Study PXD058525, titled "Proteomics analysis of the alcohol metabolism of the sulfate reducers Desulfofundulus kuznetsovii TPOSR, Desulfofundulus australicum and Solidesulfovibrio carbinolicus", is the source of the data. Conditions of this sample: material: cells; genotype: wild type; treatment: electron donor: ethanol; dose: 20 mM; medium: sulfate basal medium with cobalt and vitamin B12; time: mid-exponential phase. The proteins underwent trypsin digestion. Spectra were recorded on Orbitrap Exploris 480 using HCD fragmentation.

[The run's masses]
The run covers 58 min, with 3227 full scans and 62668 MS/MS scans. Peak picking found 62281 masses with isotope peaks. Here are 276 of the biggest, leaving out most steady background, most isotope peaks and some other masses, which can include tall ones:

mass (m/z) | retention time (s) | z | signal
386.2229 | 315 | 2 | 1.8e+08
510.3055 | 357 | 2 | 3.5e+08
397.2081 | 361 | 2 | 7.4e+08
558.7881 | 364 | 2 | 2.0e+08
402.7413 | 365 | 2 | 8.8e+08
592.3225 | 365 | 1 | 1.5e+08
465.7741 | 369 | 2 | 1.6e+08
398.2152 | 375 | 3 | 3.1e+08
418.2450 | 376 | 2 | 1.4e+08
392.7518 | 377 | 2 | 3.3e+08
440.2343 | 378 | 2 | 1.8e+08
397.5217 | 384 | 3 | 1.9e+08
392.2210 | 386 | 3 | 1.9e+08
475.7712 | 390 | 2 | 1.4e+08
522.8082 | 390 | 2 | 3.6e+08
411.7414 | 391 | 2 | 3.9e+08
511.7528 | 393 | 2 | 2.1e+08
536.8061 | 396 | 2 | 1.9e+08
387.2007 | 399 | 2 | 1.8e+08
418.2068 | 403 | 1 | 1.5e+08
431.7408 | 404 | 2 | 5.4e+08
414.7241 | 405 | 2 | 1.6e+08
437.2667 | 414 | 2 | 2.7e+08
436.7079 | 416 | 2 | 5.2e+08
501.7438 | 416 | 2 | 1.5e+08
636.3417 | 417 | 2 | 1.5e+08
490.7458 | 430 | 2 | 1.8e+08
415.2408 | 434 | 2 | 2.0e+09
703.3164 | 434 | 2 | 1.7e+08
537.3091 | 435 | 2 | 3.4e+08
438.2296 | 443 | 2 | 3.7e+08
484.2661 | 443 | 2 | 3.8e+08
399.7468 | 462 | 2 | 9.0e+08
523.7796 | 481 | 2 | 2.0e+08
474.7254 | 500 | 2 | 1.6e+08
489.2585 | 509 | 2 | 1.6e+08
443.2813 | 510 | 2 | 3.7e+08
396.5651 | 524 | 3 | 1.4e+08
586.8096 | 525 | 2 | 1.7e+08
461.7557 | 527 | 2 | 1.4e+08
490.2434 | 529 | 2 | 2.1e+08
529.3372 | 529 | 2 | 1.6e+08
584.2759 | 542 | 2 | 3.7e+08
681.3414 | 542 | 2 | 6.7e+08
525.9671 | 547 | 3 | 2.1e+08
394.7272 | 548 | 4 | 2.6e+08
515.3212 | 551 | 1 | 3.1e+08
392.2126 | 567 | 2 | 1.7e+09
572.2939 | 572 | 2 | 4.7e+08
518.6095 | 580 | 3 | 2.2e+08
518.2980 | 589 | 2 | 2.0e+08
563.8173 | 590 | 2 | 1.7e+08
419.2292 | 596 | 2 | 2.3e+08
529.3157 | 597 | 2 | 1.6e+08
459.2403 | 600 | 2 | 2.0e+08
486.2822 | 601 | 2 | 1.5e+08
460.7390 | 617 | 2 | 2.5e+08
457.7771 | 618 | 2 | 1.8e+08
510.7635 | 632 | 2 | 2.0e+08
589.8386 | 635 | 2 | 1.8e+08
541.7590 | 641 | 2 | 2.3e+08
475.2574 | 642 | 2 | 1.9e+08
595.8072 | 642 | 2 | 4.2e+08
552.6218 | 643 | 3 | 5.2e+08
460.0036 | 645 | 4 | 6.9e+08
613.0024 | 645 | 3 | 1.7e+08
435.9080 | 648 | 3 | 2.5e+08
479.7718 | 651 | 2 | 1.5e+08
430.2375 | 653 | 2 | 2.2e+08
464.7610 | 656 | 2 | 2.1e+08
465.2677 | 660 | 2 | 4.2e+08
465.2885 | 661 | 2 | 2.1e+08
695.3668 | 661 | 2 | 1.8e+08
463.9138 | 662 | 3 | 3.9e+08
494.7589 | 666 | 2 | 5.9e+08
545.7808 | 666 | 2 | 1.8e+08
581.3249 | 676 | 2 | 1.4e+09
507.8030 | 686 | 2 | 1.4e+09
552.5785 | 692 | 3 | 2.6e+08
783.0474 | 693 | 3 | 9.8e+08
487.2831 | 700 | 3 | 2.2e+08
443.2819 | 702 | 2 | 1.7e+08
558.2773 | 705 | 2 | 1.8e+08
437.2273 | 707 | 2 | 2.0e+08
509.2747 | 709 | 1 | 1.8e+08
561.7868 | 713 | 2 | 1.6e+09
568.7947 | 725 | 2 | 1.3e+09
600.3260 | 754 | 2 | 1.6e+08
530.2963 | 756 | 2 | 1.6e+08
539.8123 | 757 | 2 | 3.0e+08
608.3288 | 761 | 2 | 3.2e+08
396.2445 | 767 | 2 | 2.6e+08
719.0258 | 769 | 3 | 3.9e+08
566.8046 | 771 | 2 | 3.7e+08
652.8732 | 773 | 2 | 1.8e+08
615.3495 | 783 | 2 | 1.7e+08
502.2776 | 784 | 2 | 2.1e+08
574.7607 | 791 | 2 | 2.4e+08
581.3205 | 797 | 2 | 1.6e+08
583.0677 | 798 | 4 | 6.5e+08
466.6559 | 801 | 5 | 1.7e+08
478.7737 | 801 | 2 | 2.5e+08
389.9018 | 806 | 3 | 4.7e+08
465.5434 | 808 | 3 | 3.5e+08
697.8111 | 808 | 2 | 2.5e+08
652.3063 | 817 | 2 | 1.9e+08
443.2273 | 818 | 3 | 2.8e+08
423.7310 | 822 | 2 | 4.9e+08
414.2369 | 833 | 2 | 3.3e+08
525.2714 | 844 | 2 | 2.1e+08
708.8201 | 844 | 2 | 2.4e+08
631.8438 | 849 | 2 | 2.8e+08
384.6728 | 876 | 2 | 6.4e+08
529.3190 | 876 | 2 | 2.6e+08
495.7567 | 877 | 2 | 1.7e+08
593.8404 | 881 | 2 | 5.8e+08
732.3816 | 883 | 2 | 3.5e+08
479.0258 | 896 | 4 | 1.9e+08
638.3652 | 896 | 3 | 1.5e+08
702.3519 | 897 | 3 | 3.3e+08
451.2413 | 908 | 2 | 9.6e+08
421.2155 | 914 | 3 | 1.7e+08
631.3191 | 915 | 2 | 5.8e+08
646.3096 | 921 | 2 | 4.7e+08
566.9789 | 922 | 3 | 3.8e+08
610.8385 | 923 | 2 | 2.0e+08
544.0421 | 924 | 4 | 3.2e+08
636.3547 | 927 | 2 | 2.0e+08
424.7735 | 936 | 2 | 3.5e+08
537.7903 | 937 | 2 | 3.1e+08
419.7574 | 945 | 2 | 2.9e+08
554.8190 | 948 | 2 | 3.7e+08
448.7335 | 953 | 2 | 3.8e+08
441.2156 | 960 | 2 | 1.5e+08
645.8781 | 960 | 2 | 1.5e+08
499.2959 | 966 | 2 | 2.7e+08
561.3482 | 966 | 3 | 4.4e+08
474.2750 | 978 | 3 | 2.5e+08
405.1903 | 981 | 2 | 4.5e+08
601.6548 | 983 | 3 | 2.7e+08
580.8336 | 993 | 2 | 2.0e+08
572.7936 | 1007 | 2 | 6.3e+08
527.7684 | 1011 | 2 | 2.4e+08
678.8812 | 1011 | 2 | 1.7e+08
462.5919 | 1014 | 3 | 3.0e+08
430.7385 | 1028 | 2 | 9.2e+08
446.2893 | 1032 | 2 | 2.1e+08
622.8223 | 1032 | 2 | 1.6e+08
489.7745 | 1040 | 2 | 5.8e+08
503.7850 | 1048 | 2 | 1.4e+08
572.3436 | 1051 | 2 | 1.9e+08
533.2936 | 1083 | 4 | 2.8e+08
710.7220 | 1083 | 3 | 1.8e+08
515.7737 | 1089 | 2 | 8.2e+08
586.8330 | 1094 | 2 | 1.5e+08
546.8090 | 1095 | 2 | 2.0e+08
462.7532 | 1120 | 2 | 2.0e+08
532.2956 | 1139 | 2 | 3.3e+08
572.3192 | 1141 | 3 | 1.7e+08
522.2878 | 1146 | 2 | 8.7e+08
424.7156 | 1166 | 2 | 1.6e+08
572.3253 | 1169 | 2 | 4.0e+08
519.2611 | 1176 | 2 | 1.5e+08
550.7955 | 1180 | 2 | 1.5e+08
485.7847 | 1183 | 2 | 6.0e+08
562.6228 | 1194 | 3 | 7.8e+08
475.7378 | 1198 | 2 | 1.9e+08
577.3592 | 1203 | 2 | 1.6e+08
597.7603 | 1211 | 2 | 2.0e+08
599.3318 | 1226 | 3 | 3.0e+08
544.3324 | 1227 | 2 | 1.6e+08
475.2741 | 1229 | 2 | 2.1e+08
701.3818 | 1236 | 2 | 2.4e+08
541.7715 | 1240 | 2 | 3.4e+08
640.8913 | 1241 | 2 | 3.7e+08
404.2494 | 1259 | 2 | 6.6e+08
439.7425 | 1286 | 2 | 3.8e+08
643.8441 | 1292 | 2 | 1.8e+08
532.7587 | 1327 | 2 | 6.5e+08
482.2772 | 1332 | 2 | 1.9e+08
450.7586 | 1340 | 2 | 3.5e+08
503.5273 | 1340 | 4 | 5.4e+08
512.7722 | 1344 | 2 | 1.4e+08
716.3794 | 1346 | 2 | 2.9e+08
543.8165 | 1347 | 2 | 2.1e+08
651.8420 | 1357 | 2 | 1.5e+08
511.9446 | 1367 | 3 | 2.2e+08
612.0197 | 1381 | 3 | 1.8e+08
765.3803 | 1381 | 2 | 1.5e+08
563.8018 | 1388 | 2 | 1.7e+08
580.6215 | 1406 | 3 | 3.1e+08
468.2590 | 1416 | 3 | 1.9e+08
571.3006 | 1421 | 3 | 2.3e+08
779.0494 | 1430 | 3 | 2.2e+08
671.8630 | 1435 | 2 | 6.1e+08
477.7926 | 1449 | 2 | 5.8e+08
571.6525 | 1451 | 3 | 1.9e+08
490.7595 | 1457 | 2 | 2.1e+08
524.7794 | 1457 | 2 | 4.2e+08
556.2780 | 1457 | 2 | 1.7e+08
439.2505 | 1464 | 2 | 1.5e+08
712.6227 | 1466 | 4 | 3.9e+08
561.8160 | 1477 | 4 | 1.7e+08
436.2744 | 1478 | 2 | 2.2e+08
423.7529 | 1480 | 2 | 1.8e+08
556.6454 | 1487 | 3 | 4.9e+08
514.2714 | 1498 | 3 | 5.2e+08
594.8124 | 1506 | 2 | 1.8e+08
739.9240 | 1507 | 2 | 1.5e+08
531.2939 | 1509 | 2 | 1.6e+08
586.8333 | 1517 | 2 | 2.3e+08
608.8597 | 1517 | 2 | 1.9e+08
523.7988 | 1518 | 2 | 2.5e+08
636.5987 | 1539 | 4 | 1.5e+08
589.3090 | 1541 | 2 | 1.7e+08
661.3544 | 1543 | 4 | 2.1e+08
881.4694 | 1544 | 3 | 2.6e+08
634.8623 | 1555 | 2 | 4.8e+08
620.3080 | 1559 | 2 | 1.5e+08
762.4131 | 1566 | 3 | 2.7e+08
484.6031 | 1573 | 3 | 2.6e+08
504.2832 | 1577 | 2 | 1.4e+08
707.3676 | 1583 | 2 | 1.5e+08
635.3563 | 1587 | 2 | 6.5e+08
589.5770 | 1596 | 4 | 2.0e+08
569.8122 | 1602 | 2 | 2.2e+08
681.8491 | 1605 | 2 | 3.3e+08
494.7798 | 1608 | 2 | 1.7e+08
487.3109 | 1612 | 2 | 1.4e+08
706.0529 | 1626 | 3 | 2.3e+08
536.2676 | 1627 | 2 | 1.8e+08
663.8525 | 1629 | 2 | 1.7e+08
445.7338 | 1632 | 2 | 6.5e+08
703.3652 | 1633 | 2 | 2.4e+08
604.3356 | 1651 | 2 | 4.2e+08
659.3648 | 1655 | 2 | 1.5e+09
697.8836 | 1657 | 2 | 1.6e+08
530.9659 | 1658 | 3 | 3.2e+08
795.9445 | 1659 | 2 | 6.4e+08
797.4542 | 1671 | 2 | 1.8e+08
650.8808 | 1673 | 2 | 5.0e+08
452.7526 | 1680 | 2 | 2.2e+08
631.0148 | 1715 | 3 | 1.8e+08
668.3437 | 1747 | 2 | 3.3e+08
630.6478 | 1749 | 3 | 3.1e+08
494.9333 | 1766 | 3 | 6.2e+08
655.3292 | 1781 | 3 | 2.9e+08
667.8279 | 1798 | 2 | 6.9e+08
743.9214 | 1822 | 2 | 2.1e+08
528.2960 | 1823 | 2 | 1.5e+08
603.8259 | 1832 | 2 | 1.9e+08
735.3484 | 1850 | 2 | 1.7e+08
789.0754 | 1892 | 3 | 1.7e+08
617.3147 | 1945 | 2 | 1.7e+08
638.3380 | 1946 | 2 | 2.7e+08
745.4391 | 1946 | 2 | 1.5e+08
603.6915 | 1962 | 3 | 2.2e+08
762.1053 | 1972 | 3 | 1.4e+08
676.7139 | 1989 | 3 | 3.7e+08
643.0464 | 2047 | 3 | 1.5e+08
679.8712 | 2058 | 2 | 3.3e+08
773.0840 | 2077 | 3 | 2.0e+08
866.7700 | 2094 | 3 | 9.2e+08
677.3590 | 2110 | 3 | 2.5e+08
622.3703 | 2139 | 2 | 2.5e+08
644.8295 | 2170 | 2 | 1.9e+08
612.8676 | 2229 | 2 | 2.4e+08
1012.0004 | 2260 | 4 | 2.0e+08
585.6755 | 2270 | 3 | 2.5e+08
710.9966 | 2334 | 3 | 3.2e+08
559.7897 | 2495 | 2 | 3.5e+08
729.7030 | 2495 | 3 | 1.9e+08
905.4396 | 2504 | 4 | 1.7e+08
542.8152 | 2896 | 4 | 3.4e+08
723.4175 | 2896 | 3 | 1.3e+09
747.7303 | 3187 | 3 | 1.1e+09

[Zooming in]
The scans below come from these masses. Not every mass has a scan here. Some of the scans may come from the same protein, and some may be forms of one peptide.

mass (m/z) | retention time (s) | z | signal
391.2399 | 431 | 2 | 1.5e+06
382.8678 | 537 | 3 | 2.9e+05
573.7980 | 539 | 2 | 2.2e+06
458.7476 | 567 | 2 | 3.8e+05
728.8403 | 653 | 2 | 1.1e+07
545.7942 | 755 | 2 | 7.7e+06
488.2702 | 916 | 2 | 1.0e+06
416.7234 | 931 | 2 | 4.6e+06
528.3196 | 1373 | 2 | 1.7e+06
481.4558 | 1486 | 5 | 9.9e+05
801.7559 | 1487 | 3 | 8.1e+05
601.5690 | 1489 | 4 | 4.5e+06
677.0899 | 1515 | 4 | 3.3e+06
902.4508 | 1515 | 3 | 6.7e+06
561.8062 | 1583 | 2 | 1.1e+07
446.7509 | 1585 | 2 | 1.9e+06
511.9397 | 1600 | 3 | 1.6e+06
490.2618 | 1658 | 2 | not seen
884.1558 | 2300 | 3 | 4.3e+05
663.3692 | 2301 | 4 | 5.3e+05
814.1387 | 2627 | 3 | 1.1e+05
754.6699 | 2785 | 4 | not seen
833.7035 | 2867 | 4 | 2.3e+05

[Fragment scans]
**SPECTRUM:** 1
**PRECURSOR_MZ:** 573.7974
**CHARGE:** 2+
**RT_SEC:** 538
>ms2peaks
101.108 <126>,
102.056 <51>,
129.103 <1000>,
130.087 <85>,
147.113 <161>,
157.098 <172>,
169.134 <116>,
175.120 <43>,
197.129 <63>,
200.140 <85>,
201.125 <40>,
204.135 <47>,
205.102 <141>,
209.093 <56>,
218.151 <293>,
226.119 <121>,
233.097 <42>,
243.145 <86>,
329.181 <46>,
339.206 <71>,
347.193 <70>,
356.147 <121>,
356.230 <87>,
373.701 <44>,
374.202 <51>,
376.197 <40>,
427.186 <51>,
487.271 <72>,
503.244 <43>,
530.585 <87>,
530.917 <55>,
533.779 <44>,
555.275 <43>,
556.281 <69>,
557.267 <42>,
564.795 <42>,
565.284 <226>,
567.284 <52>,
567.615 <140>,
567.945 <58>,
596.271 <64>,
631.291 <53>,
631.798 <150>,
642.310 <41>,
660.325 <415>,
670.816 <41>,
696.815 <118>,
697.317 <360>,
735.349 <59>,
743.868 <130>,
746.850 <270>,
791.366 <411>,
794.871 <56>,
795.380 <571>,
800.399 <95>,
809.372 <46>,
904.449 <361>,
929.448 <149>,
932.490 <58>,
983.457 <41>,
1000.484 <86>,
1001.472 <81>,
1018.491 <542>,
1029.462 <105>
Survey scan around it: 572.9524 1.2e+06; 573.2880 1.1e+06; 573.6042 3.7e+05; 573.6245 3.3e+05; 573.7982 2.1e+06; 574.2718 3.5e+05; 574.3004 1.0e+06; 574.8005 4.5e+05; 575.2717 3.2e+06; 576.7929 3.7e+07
Matched peaks: 129.10 = y1-H2O, 1018.49 = y9, 660.33 = y6, 791.37 = y7, 904.45 = y8, 218.15 = y2, 565.28 = prec-NH3²⁺, 147.11 = y1, 929.45 = b8, 101.11 = a1, 356.15 = int. PEE, 226.12 = b2-NH3, 800.40 = b7, 356.23 = b3, 243.15 = b2, 1000.48 = b9, 200.14 = y2-H2O, 130.09 = y1-NH3, 1001.47 = y9-NH3, 487.27 = b4, 339.21 = b3-NH3, 347.19 = y3, 427.19 = int. PEEA, 102.06 = imm(E), 329.18 = y3-H2O, 555.28 = y5-H2O, 564.80 = prec-H2O²⁺, 642.31 = y6-H2O, 983.46 = b9-NH3, 201.13 = y2-NH3
Interpretation: KNLMSPEEAK (prob. 99%)

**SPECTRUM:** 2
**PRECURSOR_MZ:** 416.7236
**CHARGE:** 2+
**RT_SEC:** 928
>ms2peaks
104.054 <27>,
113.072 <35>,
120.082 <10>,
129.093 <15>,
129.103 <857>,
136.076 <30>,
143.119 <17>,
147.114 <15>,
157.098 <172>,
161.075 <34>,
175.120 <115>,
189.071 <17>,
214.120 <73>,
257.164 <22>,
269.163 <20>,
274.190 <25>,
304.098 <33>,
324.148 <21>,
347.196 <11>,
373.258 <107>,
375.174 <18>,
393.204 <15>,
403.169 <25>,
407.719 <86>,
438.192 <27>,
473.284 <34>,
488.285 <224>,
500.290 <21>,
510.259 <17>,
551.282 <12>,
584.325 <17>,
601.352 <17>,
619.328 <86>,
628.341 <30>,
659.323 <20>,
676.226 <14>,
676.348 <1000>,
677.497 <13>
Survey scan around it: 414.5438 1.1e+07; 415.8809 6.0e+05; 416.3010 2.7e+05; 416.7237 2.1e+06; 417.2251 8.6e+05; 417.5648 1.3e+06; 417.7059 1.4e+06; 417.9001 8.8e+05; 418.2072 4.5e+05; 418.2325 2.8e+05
Matched peaks: 676.35 = y6, 129.10 = a2, 488.29 = y4, 157.10 = b2, 175.12 = y1, 373.26 = y3, 407.72 = prec-H2O²⁺, 619.33 = y5, 214.12 = b3, 161.08 = int. GM-CO, 304.10 = int. GMD, 104.05 = imm(M), 403.17 = int. VGMD, 274.19 = y2, 257.16 = y2-NH3, 659.32 = y6-NH3, 189.07 = int. GM
Interpretation: GVGMDVVR (prob. 99%)

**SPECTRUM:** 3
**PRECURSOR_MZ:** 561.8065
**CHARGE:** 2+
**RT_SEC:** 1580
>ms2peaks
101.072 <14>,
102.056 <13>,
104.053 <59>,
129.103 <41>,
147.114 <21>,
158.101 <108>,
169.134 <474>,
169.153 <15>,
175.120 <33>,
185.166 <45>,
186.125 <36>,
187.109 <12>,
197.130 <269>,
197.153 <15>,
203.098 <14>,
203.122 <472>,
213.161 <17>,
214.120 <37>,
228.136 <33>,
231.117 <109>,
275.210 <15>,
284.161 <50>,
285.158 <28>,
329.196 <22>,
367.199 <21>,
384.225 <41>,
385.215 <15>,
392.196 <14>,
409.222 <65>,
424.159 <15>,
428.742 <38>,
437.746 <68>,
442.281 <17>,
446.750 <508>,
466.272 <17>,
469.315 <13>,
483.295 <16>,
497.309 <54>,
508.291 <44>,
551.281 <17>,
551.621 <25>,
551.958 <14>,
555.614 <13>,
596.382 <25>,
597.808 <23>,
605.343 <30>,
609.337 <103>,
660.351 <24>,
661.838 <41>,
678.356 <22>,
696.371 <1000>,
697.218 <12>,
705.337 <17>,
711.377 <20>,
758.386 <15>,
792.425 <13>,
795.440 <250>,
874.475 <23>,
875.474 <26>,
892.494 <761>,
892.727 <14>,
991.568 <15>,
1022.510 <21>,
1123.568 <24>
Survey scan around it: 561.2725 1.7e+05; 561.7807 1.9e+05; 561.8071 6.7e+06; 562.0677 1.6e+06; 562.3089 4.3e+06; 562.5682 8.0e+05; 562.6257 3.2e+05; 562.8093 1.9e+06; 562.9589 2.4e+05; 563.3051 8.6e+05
Matched peaks: 696.37 = y6, 892.49 = y8, 446.75 = y8²⁺, 169.13 = int. VP-CO, 203.12 = a2, 197.13 = int. VP, 795.44 = y7, 231.12 = b2, 609.34 = y5, 437.75 = y8-H2O²⁺, 409.22 = y3, 104.05 = imm(M), 284.16 = int. PVS, 508.29 = y4, 175.12 = y1, 875.47 = y8-NH3, 874.48 = y8-H2O, 678.36 = y6-H2O, 991.57 = y9, 392.20 = y3-NH3, 187.11 = int. VS
Interpretation: MVPVSTVFSR (prob. 99%)

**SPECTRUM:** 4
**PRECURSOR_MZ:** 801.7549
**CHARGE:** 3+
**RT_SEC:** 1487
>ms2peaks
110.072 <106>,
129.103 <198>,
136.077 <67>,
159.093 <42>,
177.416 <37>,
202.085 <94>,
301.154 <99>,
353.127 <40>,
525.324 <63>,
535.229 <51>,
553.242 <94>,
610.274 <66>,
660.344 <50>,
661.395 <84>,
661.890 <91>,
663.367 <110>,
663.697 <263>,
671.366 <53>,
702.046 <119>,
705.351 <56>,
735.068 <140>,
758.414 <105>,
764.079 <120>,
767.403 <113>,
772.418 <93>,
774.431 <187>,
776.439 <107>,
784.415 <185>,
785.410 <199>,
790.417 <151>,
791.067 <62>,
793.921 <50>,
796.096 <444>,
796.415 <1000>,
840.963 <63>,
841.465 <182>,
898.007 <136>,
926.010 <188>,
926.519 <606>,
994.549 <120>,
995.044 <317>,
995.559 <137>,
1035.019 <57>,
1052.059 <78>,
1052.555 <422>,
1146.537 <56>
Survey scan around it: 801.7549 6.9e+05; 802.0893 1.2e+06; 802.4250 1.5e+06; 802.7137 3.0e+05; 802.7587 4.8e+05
Matched peaks: 926.01 = y18²⁺, 994.55 = y19²⁺, 776.44 = y15²⁺, 110.07 = imm(H), 301.15 = b3, 202.09 = b2, 553.24 = b5, 661.40 = y13²⁺, 1052.06 = y20²⁺, 840.96 = y16²⁺, 525.32 = y5, 535.23 = b5-H2O
Interpretation: NSVDHGIETEAERIAAGKPPVGR (prob. 90%)

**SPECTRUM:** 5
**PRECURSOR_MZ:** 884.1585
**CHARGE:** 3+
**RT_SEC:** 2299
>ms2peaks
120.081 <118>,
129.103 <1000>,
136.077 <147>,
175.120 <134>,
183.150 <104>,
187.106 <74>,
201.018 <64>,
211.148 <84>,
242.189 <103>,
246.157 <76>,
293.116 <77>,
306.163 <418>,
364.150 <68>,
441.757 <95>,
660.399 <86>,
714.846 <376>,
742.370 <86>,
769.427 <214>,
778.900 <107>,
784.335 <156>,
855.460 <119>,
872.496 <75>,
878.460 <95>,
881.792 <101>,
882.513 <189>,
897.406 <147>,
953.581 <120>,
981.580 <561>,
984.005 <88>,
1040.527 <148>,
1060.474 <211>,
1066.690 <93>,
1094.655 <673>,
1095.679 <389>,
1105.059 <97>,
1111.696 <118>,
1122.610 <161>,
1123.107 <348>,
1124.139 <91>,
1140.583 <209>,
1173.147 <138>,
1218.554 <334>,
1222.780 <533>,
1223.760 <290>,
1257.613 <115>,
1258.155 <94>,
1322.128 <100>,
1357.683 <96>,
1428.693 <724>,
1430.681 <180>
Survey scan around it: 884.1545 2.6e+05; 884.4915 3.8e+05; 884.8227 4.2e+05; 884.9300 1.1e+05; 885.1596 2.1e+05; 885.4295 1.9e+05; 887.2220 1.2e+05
Matched peaks: 1428.69 = y12, 1094.66 = b9, 981.58 = b8, 1222.78 = b10, 306.16 = y2, 714.85 = y12²⁺, 1218.55 = y10, 769.43 = b6, 1060.47 = y8, 882.51 = b7, 784.34 = y6, 136.08 = imm(Y), 897.41 = y7, 1173.15 = b20²⁺, 175.12 = y1, 953.58 = a8, 120.08 = imm(F), 778.90 = y13²⁺, 242.19 = int. IK, 441.76 = b7²⁺, 660.40 = b11²⁺, 364.15 = int. SEF
Interpretation: LLERQEIVIKPLGTYLSEFDMR (prob. 90%)

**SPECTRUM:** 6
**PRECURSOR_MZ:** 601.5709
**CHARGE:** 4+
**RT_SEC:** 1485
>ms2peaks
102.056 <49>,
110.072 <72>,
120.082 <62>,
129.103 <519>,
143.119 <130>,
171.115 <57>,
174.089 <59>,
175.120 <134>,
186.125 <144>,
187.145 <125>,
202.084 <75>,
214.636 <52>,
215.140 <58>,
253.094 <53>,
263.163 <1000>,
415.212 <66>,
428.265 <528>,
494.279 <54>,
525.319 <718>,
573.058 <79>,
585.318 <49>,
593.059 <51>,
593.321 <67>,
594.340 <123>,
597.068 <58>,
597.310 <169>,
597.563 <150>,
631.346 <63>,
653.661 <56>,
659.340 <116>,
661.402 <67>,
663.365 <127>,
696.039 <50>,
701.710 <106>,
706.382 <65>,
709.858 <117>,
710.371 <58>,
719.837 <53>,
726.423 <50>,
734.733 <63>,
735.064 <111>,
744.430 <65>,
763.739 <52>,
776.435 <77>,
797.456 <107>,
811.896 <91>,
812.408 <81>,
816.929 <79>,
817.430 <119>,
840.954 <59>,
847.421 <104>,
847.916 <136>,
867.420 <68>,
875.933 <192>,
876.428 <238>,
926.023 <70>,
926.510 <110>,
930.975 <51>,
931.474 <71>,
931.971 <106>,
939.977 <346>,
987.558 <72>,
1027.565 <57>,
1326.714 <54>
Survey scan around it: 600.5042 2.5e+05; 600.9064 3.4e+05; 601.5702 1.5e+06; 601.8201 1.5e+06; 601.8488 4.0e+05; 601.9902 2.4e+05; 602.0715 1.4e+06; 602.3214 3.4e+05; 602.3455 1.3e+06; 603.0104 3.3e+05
Same neutral mass as scan 4, in a different charge state and at about the same time. Recurring here: scan 4's b2, y5, y15²⁺, y16²⁺ and y18²⁺.
Matched peaks: 263.16 = y5²⁺, 525.32 = y5, 428.27 = y4, 939.98 = b18²⁺, 876.43 = b17²⁺ isotope, 875.93 = b17²⁺, 597.31 = prec-NH3⁴⁺, 597.56 = prec-NH3⁴⁺ isotope, 186.13 = int. GK, 847.92 = b16²⁺ isotope, 175.12 = y1, 143.12 = int. GI-CO, 663.37 = y19³⁺, 659.34 = b19³⁺, 735.06 = y21³⁺ isotope, 931.97 = b18-H2O²⁺ 2nd isotope, 701.71 = y20³⁺, 847.42 = b16²⁺, 811.90 = b15²⁺, 573.06 = y22⁴⁺, 776.44 = y15²⁺, 202.08 = b2, 110.07 = imm(H), 931.47 = b18-H2O²⁺ isotope, 926.02 = y18²⁺, 867.42 = b17-NH3²⁺, 734.73 = y21³⁺, 840.95 = y16²⁺, 174.09 = a2, 597.07 = prec-H2O⁴⁺, 171.12 = int. GI, 719.84 = b13²⁺, 253.09 = int. DH, 214.64 = y4²⁺, 763.74 = y22³⁺, 930.98 = b18-H2O²⁺, 102.06 = imm(E)
Interpretation: NSVDHGIETEAERIAAGKPPVGR (prob. 99%)

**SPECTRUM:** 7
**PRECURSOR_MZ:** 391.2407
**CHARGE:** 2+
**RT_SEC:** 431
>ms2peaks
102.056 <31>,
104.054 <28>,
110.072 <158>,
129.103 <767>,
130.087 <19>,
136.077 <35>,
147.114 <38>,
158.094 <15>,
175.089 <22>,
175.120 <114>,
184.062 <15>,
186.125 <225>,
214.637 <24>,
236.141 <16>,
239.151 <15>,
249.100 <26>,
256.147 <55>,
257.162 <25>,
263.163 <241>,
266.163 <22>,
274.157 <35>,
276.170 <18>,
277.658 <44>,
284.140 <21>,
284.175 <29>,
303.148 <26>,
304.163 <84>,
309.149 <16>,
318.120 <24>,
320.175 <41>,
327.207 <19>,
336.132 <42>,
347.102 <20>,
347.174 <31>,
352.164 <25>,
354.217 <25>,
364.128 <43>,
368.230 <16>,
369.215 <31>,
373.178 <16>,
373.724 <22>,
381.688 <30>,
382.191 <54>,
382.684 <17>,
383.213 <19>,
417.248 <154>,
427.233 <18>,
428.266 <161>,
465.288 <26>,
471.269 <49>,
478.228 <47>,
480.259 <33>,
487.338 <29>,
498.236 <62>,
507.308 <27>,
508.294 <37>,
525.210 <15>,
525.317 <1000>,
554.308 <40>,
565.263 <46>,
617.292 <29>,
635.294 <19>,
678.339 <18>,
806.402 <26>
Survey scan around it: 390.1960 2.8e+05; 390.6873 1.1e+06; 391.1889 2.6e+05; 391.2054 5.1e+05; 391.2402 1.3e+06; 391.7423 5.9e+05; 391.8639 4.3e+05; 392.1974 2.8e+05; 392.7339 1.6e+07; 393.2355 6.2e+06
Relative to scan 6, this peptide measures about 1621.79 Da lighter. The peaks in common include that scan's y1, y4, y4²⁺, y5 and y5²⁺.
Matched peaks: 525.32 = y5, 263.16 = y5²⁺, 428.27 = y4, 175.12 = y1, 508.29 = y5-NH3, 354.22 = b4, 257.16 = b3, 214.64 = y4²⁺, 327.21 = y6²⁺, 158.09 = y1-NH3, 239.15 = b3-H2O
Interpretation: AGKPPVGR (prob. 95%)

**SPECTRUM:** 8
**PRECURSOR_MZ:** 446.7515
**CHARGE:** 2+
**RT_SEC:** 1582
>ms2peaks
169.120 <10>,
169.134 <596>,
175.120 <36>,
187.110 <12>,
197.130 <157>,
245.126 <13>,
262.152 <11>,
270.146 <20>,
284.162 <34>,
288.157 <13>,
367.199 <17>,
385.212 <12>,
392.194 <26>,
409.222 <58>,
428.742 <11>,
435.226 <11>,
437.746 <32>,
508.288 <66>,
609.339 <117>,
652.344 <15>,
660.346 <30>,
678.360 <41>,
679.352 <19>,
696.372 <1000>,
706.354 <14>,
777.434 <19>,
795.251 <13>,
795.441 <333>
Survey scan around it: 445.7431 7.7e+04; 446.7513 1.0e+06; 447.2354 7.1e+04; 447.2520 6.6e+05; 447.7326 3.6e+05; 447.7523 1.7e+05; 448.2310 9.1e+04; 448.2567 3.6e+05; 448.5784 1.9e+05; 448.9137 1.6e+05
Compared with scan 3, the neutral mass is about 230.11 Da lighter. The two peak together, so the shorter may have broken off the longer in the ion source. Shared peaks include scan 3's y1, y3, y4, y5, y6 and y7.
Matched peaks: 696.37 = y6, 169.13 = a2, 795.44 = y7, 197.13 = b2, 609.34 = y5, 508.29 = y4, 409.22 = y3, 678.36 = y6-H2O, 175.12 = y1, 284.16 = b3, 437.75 = prec-H2O²⁺, 392.19 = y3-NH3, 270.15 = int. VST-H2O, 777.43 = y7-H2O, 367.20 = b4-H2O, 245.13 = y2-NH3, 288.16 = int. VST, 187.11 = int. VS, 385.21 = b4, 262.15 = y2, 435.23 = int. STVF
Interpretation: PVSTVFSR (prob. 99%)

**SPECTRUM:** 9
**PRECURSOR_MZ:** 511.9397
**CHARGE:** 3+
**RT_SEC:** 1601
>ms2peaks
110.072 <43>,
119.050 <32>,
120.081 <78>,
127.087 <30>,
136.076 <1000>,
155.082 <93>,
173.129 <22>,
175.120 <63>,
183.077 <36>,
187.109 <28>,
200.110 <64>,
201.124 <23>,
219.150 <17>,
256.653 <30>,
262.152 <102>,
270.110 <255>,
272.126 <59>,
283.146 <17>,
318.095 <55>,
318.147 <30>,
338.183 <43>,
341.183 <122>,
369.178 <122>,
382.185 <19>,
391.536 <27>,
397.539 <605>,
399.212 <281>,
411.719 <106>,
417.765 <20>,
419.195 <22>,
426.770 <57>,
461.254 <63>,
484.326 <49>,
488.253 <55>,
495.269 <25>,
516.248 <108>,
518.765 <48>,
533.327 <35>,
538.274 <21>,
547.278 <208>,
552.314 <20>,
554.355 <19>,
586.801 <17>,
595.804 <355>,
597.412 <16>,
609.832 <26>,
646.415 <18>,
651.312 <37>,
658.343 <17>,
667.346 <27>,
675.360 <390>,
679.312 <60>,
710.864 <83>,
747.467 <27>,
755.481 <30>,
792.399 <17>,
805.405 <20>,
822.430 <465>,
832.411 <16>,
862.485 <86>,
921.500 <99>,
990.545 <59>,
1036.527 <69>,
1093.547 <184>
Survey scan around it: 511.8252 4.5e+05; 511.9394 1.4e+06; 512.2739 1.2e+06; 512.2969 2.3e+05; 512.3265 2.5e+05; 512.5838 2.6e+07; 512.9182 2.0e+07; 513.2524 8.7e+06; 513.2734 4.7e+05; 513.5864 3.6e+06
Matched peaks: 862.49 = y7, 710.86 = y12²⁺, 175.12 = y1, 990.55 = y8, 533.33 = y4, 667.35 = y11²⁺, 609.83 = y10²⁺, 201.12 = b2, 173.13 = a2, 552.31 = y9²⁺, 646.42 = y5, 658.34 = y11-H2O²⁺
Interpretation: ISDDLQDTIMKVR (prob. 90%)

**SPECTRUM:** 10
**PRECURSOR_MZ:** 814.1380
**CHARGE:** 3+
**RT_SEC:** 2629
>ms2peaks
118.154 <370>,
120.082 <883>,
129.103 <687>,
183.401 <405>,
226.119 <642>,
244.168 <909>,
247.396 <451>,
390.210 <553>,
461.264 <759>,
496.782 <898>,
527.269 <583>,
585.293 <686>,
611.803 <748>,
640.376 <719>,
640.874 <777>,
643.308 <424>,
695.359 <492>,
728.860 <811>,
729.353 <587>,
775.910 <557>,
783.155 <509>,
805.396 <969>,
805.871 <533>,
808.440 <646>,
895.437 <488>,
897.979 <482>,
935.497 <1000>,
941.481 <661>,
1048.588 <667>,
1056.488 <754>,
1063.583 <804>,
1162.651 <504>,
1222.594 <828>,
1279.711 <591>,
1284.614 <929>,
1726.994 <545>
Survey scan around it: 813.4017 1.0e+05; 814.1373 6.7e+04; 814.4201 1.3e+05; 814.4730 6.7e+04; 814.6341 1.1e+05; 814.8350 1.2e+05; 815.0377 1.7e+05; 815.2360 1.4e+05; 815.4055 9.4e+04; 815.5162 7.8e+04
Matched peaks: 935.50 = b10, 244.17 = y2, 640.87 = y12²⁺ isotope, 640.38 = y12²⁺, 129.10 = y1-H2O, 1048.59 = b11, 1279.71 = y12, 390.21 = b8²⁺
Interpretation: SLAAHLDAVGLLPQAEAAELLLPK (prob. 60%); alternatively another sequence or form (prob. 40%)

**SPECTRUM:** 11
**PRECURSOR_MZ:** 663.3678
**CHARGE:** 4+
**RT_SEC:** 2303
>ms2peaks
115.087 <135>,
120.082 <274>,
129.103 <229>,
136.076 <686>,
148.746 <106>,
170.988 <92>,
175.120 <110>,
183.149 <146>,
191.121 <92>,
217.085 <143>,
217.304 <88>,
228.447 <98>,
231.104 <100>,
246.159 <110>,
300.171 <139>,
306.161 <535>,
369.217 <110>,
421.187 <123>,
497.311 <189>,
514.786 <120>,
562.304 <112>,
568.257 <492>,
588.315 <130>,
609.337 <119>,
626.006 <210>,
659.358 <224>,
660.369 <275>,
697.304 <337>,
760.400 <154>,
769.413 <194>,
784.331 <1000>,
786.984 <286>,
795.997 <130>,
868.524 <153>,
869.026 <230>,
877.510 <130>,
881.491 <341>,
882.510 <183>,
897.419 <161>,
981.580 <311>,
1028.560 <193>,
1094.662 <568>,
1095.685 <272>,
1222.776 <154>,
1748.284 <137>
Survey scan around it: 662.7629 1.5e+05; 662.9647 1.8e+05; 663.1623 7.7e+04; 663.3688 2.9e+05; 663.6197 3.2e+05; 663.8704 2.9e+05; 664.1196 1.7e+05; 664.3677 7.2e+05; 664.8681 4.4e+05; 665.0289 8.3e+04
The same neutral mass as scan 5, at another charge and at about the same time. Shared peaks include scan 5's b7, b8, b9, b10, y1, y2, y6 and y7.
Matched peaks: 784.33 = y6, 136.08 = imm(Y), 1094.66 = b9, 306.16 = y2, 568.26 = y4, 697.30 = y5, 981.58 = b8, 786.98 = b14-H2O²⁺, 120.08 = imm(F), 869.03 = b15-H2O²⁺ isotope, 769.41 = b6, 497.31 = b13³⁺, 882.51 = b7, 897.42 = y7, 1222.78 = b10, 868.52 = b15-H2O²⁺, 217.09 = int. SE, 796.00 = b14²⁺, 877.51 = b15²⁺, 421.19 = y3, 175.12 = y1, 369.22 = int. PLGT
Interpretation: LLERQEIVIKPLGTYLSEFDMR (prob. 99%)

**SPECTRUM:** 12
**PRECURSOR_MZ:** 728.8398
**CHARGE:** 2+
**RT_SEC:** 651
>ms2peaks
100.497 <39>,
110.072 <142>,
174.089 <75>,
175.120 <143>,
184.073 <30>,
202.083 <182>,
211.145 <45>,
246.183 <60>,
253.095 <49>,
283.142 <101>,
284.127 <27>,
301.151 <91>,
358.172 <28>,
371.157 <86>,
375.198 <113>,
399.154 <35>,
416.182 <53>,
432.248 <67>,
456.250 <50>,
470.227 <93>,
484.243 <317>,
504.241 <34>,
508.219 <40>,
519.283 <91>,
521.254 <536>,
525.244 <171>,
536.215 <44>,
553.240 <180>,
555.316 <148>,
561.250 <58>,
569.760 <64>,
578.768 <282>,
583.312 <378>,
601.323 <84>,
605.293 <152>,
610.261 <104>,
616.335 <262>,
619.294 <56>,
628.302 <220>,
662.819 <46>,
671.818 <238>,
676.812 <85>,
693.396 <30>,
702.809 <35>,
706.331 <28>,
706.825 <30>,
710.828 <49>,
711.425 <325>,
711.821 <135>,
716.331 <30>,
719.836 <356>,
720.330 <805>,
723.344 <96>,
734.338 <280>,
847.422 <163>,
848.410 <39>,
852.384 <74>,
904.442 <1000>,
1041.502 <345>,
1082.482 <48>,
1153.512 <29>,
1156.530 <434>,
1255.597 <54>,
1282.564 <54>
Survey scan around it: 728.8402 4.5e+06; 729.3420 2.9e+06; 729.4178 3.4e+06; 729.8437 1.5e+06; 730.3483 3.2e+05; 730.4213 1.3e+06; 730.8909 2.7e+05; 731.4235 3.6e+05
Against scan 4, this peptide measures about 946.58 Da lighter. Shared peaks include scan 4's b2, b3 and b5. Moved by the same mass, divided by the ion's charge: scan 4's y19²⁺ to 521.25 (y9²⁺ here), y20²⁺ to 578.77 (y10²⁺ here).
Matched peaks: 904.44 = y8, 720.33 = prec-NH3²⁺, 521.25 = y9²⁺, 1156.53 = y10, 719.84 = prec-H2O²⁺, 1041.50 = y9, 578.77 = y10²⁺, 734.34 = y6, 671.82 = y12²⁺, 628.30 = y11²⁺, 202.08 = b2, 553.24 = b5, 525.24 = a5, 847.42 = y7, 605.29 = y5, 175.12 = y1, 110.07 = imm(H), 375.20 = y3, 610.26 = b6, 283.14 = b3-H2O, 723.34 = b7, 301.15 = b3, 174.09 = a2, 852.38 = b8, 569.76 = y10-H2O²⁺, 619.29 = y11-H2O²⁺, 1282.56 = b12, 1255.60 = y11, 416.18 = b4, 253.10 = int. DH, 1082.48 = b10, 662.82 = y12-H2O²⁺, 536.22 = b5-NH3, 399.15 = b4-NH3, 504.24 = y4, 716.33 = y6-H2O, 184.07 = b2-H2O, 1153.51 = b11, 358.17 = y3-NH3, 284.13 = b3-NH3
Interpretation: NSVDHGIETEAER (prob. 99%)

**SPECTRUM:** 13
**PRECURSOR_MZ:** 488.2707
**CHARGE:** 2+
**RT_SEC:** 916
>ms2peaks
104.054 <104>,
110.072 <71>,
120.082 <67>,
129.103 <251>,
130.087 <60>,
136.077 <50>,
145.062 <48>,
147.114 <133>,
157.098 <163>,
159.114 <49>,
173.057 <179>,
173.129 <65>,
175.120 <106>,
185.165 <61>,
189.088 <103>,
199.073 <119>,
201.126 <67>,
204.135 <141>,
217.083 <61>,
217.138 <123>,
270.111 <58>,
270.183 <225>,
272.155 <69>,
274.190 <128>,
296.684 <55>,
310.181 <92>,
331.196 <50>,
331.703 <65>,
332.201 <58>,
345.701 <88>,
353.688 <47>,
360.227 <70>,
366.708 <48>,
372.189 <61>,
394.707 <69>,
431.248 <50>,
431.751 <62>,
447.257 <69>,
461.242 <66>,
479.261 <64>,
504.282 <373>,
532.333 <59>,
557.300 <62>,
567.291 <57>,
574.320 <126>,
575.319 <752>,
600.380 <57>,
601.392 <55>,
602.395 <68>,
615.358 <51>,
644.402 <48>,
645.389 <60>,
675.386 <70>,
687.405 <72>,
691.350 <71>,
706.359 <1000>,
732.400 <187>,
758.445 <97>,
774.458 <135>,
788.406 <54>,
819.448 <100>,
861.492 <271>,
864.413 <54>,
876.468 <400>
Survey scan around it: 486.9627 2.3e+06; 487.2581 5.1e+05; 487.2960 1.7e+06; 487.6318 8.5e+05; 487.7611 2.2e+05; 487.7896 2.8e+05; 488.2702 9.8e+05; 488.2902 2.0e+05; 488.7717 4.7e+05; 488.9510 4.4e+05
Matched peaks: 706.36 = y8, 575.32 = y7, 876.47 = y10, 504.28 = y6, 129.10 = a2, 270.18 = b3, 157.10 = b2, 204.14 = y2, 147.11 = y1, 104.05 = imm(M), 819.45 = y9, 360.23 = y4, 447.26 = y5, 130.09 = y1-NH3, 145.06 = int. GS, 353.69 = y8²⁺
Interpretation: VGIMAGSGVGK (prob. 99%)

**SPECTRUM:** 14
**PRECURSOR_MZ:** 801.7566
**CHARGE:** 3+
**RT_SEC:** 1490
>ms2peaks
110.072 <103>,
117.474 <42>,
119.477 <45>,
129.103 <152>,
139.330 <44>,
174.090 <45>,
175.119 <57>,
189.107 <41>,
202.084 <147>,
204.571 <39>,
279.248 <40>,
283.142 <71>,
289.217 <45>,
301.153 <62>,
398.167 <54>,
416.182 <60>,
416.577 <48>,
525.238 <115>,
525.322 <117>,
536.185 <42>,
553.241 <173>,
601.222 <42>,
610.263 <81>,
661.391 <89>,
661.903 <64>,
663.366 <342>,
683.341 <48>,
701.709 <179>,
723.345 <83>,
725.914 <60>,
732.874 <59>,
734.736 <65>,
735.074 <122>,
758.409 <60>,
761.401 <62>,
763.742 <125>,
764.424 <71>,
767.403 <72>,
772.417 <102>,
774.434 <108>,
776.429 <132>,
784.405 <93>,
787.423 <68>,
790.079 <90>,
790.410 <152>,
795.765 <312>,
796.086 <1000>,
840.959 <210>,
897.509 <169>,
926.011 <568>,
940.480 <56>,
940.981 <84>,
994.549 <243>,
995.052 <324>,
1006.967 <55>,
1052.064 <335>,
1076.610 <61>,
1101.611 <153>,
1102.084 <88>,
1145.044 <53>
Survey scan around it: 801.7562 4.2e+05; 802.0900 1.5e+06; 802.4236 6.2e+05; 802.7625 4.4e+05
Same precursor as scan 4 and at about the same time. The peaks in common include that scan's b5, y5, y13²⁺, y15²⁺, y16²⁺, y18²⁺, y19²⁺ and y20²⁺.
Matched peaks: 796.09 = prec-NH3³⁺, 926.01 = y18²⁺, 1052.06 = y20²⁺, 995.05 = y19²⁺ isotope, 795.77 = prec-H2O³⁺, 994.55 = y19²⁺, 840.96 = y16²⁺, 701.71 = y20³⁺, 553.24 = b5, 897.51 = y17²⁺, 1101.61 = y21²⁺, 202.08 = b2, 776.43 = y15²⁺, 763.74 = y22³⁺, 735.07 = y21³⁺ isotope, 525.32 = y5, 110.07 = imm(H), 661.39 = y13²⁺, 723.35 = b7, 610.26 = b6, 283.14 = b3-H2O, 734.74 = y21³⁺, 301.15 = b3, 416.18 = b4, 725.91 = y14²⁺, 175.12 = y1, 398.17 = b4-H2O, 174.09 = a2
Interpretation: NSVDHGIETEAERIAAGKPPVGR (prob. 99%)

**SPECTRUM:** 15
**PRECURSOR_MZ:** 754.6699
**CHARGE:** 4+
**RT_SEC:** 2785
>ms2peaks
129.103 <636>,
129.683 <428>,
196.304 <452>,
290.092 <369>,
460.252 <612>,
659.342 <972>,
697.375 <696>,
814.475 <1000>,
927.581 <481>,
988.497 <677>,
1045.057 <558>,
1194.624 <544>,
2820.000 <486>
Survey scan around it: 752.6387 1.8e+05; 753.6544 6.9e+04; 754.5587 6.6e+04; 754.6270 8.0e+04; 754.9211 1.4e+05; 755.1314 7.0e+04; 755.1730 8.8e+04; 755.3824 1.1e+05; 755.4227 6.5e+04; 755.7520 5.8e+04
Matched peaks: 814.48 = y7, 659.34 = b17³⁺, 988.50 = b17²⁺, 1045.06 = b18²⁺, 1194.62 = b21²⁺, 927.58 = y8
Interpretation: VSSTIRVDHEKLDHLMNLIGELIINR (prob. 60%); alternatively another sequence or form (prob. 40%)

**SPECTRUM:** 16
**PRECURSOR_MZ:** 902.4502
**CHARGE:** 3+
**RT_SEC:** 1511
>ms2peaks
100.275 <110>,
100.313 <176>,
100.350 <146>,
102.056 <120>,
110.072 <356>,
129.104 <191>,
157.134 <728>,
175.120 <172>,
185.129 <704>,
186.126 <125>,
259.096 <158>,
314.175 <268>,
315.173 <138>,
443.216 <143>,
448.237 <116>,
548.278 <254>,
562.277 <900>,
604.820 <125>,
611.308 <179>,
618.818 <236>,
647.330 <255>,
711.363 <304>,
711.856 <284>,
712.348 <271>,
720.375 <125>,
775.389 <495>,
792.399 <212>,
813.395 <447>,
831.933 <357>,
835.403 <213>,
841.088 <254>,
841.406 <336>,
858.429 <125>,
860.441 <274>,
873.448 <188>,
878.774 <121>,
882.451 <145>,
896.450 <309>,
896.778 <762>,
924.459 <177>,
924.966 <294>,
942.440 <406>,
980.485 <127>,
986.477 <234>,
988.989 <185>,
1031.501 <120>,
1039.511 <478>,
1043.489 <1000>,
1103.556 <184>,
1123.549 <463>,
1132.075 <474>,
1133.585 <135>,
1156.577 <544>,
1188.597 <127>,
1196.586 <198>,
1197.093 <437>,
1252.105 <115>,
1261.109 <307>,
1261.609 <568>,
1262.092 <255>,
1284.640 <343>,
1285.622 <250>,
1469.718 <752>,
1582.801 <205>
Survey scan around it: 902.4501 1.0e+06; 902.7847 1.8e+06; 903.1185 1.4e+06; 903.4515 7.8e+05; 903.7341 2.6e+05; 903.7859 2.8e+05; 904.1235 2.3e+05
Matched peaks: 1043.49 = y9, 562.28 = b11²⁺, 896.78 = prec-NH3³⁺, 1469.72 = y13, 157.13 = a2, 185.13 = b2, 1261.61 = y23²⁺ isotope, 1156.58 = y10, 775.39 = b15²⁺, 1039.51 = y19²⁺, 1132.08 = y21²⁺, 1123.55 = b11, 813.40 = y7, 1197.09 = y22²⁺ isotope, 942.44 = y8, 831.93 = b16²⁺, 110.07 = imm(H), 1284.64 = y11, 841.41 = b8-NH3, 896.45 = prec-H2O³⁺, 1261.11 = y23²⁺, 711.36 = b14²⁺, 924.97 = y17²⁺ isotope, 860.44 = y15²⁺, 712.35 = y6, 314.18 = b3, 647.33 = b13²⁺, 618.82 = b12²⁺, 986.48 = b10, 1582.80 = y14, 1196.59 = y22²⁺, 873.45 = b17-H2O²⁺, 988.99 = y18²⁺, 1103.56 = y20²⁺, 611.31 = y5, 924.46 = y17²⁺, 175.12 = y1, 259.10 = int. EE, 882.45 = b17²⁺, 443.22 = b4, 980.49 = y18-NH3²⁺, 858.43 = b8, 186.13 = int. GK, 878.77 = y24³⁺, 102.06 = imm(E), 448.24 = y4, 1252.11 = y23-H2O²⁺
Interpretation: ALEEGKTEGAHIGQQLTETTYAMAR (prob. 99%)

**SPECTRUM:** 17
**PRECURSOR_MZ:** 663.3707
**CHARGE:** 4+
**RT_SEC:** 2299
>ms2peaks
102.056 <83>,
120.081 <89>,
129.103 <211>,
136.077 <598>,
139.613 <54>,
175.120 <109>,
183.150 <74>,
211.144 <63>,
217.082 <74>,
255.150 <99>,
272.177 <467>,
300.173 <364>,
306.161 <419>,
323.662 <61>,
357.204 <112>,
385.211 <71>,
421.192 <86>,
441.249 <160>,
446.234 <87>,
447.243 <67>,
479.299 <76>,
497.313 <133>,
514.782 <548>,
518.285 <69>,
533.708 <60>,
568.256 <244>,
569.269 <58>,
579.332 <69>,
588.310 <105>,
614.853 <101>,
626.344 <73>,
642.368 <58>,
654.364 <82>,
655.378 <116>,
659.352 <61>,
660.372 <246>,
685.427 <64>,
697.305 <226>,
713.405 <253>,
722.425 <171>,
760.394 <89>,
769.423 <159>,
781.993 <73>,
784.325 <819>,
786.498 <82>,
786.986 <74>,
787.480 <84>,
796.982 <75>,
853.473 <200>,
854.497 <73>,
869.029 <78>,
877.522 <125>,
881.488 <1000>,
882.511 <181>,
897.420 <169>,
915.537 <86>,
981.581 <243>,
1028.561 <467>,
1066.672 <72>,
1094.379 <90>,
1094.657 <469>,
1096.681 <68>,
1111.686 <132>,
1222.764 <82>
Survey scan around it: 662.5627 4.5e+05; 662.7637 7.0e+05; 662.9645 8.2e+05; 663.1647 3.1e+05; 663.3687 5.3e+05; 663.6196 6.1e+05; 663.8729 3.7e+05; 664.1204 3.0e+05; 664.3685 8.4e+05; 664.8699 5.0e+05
The same neutral mass as scan 5, in a different charge state and at about the same time. Recurring here: that scan's b7, b8, b9, b10, y1, y2, y6 and y7.
Matched peaks: 784.33 = y6, 136.08 = imm(Y), 1094.66 = b9, 306.16 = y2, 568.26 = y4, 981.58 = b8, 697.31 = y5, 882.51 = b7, 897.42 = y7, 769.42 = b6, 497.31 = b13³⁺, 877.52 = b15²⁺, 175.12 = y1, 120.08 = imm(F), 421.19 = y3, 787.48 = b14-NH3²⁺, 102.06 = imm(E), 1222.76 = b10, 786.99 = b14-H2O²⁺, 1066.67 = a9, 385.21 = b6²⁺
Interpretation: LLERQEIVIKPLGTYLSEFDMR (prob. 90%)

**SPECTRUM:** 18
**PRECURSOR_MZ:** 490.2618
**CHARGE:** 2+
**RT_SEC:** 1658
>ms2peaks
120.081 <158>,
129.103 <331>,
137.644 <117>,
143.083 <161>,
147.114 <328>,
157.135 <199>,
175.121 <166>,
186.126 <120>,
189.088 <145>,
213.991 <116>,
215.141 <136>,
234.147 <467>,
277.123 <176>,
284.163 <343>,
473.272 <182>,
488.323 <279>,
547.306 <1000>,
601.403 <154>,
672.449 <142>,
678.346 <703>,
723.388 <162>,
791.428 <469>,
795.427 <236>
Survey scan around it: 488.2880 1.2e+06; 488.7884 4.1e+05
Matched peaks: 547.31 = y5, 678.35 = y6, 791.43 = y7, 284.16 = b3-H2O, 175.12 = y1, 189.09 = b2, 215.14 = int. TL
Interpretation: STLMGMIAR (prob. 99%)

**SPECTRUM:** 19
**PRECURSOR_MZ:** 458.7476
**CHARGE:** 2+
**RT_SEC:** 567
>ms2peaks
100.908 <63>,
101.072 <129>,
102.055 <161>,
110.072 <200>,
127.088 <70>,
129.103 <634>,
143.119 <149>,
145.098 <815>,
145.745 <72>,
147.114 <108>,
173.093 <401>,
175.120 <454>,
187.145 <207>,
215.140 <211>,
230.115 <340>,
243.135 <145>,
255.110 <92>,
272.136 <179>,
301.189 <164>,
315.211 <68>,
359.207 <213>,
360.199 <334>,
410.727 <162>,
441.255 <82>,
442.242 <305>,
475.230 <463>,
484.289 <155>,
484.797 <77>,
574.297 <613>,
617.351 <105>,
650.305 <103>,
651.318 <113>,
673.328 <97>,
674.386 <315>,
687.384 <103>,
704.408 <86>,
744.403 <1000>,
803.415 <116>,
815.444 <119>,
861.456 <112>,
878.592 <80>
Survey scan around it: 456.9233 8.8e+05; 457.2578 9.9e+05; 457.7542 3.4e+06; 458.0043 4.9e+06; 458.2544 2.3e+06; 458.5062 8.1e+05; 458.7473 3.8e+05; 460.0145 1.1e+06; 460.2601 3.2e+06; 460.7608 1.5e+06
Matched peaks: 744.40 = y7, 145.10 = a2, 574.30 = y5, 475.23 = y4, 175.12 = y1, 173.09 = b2, 230.12 = b3, 360.20 = y3, 101.07 = imm(Q), 815.44 = y8, 687.38 = y6
Interpretation: TAGLVDQGR (prob. 99%)

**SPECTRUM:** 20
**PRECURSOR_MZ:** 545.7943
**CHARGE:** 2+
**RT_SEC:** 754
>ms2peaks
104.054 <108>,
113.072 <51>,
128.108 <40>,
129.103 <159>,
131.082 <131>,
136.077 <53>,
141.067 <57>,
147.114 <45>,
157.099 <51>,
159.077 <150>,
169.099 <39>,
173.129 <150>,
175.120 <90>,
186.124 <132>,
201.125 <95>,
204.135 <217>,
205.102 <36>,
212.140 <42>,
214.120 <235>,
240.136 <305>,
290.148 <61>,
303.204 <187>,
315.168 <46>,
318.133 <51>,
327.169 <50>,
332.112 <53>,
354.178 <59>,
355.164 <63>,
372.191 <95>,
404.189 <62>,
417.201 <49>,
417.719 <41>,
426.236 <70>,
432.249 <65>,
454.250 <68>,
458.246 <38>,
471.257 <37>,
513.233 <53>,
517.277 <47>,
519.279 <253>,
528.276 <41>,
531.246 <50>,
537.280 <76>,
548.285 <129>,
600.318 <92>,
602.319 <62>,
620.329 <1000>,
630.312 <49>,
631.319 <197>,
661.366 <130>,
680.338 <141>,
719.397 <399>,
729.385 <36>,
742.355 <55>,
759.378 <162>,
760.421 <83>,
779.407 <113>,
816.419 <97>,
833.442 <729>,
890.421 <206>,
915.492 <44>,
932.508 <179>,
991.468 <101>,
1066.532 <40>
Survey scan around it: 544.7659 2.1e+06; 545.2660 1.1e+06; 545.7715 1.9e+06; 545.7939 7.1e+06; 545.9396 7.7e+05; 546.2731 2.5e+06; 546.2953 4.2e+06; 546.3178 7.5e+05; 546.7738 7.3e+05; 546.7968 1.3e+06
Matched peaks: 620.33 = y6, 833.44 = y8, 719.40 = y7, 240.14 = b3-H2O, 519.28 = y5, 214.12 = int. VN, 204.14 = y2, 303.20 = y3, 932.51 = y9, 129.10 = y1-H2O, 159.08 = b2, 186.12 = y2-H2O, 131.08 = a2, 816.42 = y8-NH3, 372.19 = b4, 537.28 = prec-NH3²⁺, 432.25 = y4, 355.16 = b4-NH3, 602.32 = y6-H2O, 354.18 = b4-H2O, 141.07 = b2-H2O, 157.10 = int. VG, 318.13 = int. TSE, 417.20 = int. VTSE, 315.17 = int. TVN, 147.11 = y1, 915.49 = y9-NH3, 458.25 = y9-NH3²⁺, 471.26 = b5
Interpretation: GTVNVTSEVGK (prob. 99%)
Likely co-fragmented peptide: VTMQNLNDR, charge 2, m/z 545.77; its peaks: 175.12 = y1, 201.13 = b2, 290.15 = y2, 404.19 = y3, 517.28 = y4, 631.32 = y5, 759.38 = y6, 890.42 = y7, 991.47 = y8

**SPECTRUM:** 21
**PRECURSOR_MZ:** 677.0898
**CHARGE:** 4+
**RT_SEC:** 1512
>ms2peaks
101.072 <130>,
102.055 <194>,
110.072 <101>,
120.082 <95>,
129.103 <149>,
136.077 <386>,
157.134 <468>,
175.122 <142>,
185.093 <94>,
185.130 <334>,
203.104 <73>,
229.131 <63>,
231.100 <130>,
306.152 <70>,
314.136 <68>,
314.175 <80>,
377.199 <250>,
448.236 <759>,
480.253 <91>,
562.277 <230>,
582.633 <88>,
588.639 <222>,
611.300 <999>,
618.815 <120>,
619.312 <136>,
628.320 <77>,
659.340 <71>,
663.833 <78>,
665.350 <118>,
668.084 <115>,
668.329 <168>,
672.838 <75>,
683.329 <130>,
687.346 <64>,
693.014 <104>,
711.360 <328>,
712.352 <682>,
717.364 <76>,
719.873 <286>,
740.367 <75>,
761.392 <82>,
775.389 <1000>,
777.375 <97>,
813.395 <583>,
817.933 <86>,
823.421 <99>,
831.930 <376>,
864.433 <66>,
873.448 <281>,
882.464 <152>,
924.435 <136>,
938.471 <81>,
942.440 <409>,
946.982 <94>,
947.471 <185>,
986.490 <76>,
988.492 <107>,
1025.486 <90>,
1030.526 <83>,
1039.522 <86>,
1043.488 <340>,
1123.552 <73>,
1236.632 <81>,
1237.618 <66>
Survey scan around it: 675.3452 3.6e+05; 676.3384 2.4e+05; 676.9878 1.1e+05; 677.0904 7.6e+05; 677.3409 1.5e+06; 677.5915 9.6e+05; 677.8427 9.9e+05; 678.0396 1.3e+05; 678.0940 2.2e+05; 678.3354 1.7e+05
The same neutral mass as scan 16, at another charge and at about the same time. The peaks in common include that scan's y1, y4, y5, y6, y7, y8, y9 and y19²⁺.
Matched peaks: 775.39 = b15²⁺, 611.30 = y5, 448.24 = y4, 712.35 = y6, 813.40 = y7, 157.13 = a2, 942.44 = y8, 136.08 = imm(Y), 831.93 = b16²⁺, 1043.49 = y9, 185.13 = b2, 711.36 = b14²⁺, 873.45 = b17-H2O²⁺, 377.20 = y3, 562.28 = b11²⁺, 588.64 = b17³⁺, 102.06 = imm(E), 882.46 = b17²⁺, 175.12 = y1, 619.31 = b12²⁺ isotope, 924.44 = y8-H2O, 101.07 = imm(Q), 231.10 = int. TE, 618.82 = b12²⁺, 988.49 = b19-H2O²⁺, 110.07 = imm(H), 823.42 = b16-NH3²⁺, 946.98 = b18²⁺, 185.09 = int. TT-H2O, 1025.49 = y9-H2O, 1039.52 = y19²⁺, 938.47 = b18-NH3²⁺, 1236.63 = b12, 314.18 = b3, 986.49 = b10, 672.84 = prec-NH3⁴⁺, 203.10 = int. TT, 1123.55 = b11, 306.15 = y5²⁺, 229.13 = y2-NH3
Interpretation: ALEEGKTEGAHIGQQLTETTYAMAR (prob. 99%)

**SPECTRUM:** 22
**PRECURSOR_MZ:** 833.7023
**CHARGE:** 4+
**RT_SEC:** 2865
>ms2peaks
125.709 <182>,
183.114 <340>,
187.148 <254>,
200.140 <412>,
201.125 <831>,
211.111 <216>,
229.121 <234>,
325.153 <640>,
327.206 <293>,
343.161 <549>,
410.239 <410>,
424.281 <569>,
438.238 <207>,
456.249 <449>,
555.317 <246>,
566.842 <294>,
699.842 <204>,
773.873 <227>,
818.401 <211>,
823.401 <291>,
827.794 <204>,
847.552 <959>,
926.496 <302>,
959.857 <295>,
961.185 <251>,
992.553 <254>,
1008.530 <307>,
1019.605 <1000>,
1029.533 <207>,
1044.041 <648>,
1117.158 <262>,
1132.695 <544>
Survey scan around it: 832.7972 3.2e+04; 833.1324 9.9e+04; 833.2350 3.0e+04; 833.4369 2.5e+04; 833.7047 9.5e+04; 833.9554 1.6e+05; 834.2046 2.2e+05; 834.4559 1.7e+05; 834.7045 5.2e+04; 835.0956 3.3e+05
Matched peaks: 1019.61 = y9, 847.55 = y7, 201.13 = a2, 325.15 = b3-H2O, 424.28 = y7²⁺, 343.16 = b3, 1132.70 = y10, 456.25 = b4, 926.50 = y25³⁺, 566.84 = y10²⁺, 327.21 = int. VNL, 555.32 = b5, 229.12 = b2, 211.11 = b2-H2O, 438.24 = b4-H2O
Interpretation: EVNLVTEGEETELDKSVVEVIGDPLVHLIR (prob. 60%); alternatively another sequence or form (prob. 40%)

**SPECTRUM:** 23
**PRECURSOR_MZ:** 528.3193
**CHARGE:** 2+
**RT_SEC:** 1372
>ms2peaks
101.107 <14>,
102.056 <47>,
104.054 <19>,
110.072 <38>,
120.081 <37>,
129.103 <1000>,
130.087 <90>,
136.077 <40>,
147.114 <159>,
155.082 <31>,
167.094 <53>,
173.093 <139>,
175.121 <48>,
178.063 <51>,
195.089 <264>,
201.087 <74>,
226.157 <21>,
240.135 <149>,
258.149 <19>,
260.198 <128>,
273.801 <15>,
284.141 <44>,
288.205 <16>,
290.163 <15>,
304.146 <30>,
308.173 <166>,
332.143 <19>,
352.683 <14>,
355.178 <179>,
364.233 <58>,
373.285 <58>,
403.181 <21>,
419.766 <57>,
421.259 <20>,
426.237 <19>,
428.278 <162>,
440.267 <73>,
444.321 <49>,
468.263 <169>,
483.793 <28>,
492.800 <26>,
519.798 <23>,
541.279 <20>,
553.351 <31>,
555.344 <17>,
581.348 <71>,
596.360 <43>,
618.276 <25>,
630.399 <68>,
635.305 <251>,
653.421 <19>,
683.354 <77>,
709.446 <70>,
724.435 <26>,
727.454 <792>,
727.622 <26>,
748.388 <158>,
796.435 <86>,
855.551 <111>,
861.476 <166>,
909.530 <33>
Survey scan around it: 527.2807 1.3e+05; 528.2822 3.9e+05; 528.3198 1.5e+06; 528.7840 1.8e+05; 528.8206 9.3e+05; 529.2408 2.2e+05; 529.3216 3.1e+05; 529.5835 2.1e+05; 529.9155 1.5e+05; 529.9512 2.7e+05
Matched peaks: no ion series assigned
Interpretation: not identified

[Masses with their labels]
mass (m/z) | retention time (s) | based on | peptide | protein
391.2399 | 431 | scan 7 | AGKPPVGR | histidine kinase (A0A4V0YQL0)
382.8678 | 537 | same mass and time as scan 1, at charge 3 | KNLMSPEEAK | histidine kinase (A0A4V0YQL0)
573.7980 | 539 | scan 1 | KNLMSPEEAK | histidine kinase (A0A4V0YQL0)
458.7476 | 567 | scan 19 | TAGLVDQGR | histidine kinase (A0A4V0YQL0)
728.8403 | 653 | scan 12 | NSVDHGIETEAER | histidine kinase (A0A4V0YQL0)
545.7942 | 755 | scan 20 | GTVNVTSEVGK | histidine kinase (A0A4V0YQL0)
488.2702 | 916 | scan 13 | VGIMAGSGVGK | fliI
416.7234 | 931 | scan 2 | GVGMDVVR | histidine kinase (A0A4V0YQL0)
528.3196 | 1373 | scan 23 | unknown | -
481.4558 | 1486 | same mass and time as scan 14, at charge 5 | NSVDHGIETEAERIAAGKPPVGR | histidine kinase (A0A4V0YQL0)
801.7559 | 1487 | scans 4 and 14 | NSVDHGIETEAERIAAGKPPVGR | histidine kinase (A0A4V0YQL0)
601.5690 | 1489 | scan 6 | NSVDHGIETEAERIAAGKPPVGR | histidine kinase (A0A4V0YQL0)
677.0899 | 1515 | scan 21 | ALEEGKTEGAHIGQQLTETTYAMAR | histidine kinase (A0A4V0YQL0)
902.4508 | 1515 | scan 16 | ALEEGKTEGAHIGQQLTETTYAMAR | histidine kinase (A0A4V0YQL0)
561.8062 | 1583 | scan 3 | MVPVSTVFSR | histidine kinase (A0A4V0YQL0)
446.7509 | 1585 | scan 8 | PVSTVFSR | histidine kinase (A0A4V0YQL0)
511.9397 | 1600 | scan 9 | ISDDLQDTIMKVR | histidine kinase (A0A4V0YQL0)
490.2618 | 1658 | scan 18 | STLMGMIAR | fliI
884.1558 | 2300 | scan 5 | LLERQEIVIKPLGTYLSEFDMR | histidine kinase (A0A4V0YQL0)
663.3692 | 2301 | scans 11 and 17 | LLERQEIVIKPLGTYLSEFDMR | histidine kinase (A0A4V0YQL0)
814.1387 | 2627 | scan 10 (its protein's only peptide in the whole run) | SLAAHLDAVGLLPQAEAAELLLPK (uncertain) | Aspartate ammonia-lyase (A0A4P6HFI7), if the peptide is right (rests on one peptide)
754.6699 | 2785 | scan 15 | VSSTIRVDHEKLDHLMNLIGELIINR (uncertain) | histidine kinase (A0A4V0YQL0), if the peptide is right
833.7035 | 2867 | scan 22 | EVNLVTEGEETELDKSVVEVIGDPLVHLIR (uncertain) | histidine kinase (A0A4V0YQL0), if the peptide is right

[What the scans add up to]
- Scans 1, 2, 3, 4, 5, 6, 7, 8, 9, 11, 12, 14, 16, 17, 19, 20 and 21: 12 peptides of histidine kinase (C3Y92_05210, A0A4V0YQL0, Solidesulfovibrio carbinolicus). These scans cover residues 448-456, 625-672, 717-739, 774-783, 812-819, 827-837 and 938-959 of its 993 residues. Scans 15 and 22 may belong here too.
- Scans 13 and 18: 2 peptides of Flagellum-specific ATP synthase FliI (fliI, A0A4P6HR36, Solidesulfovibrio carbinolicus). These scans cover residues 165-184 of its 441 residues.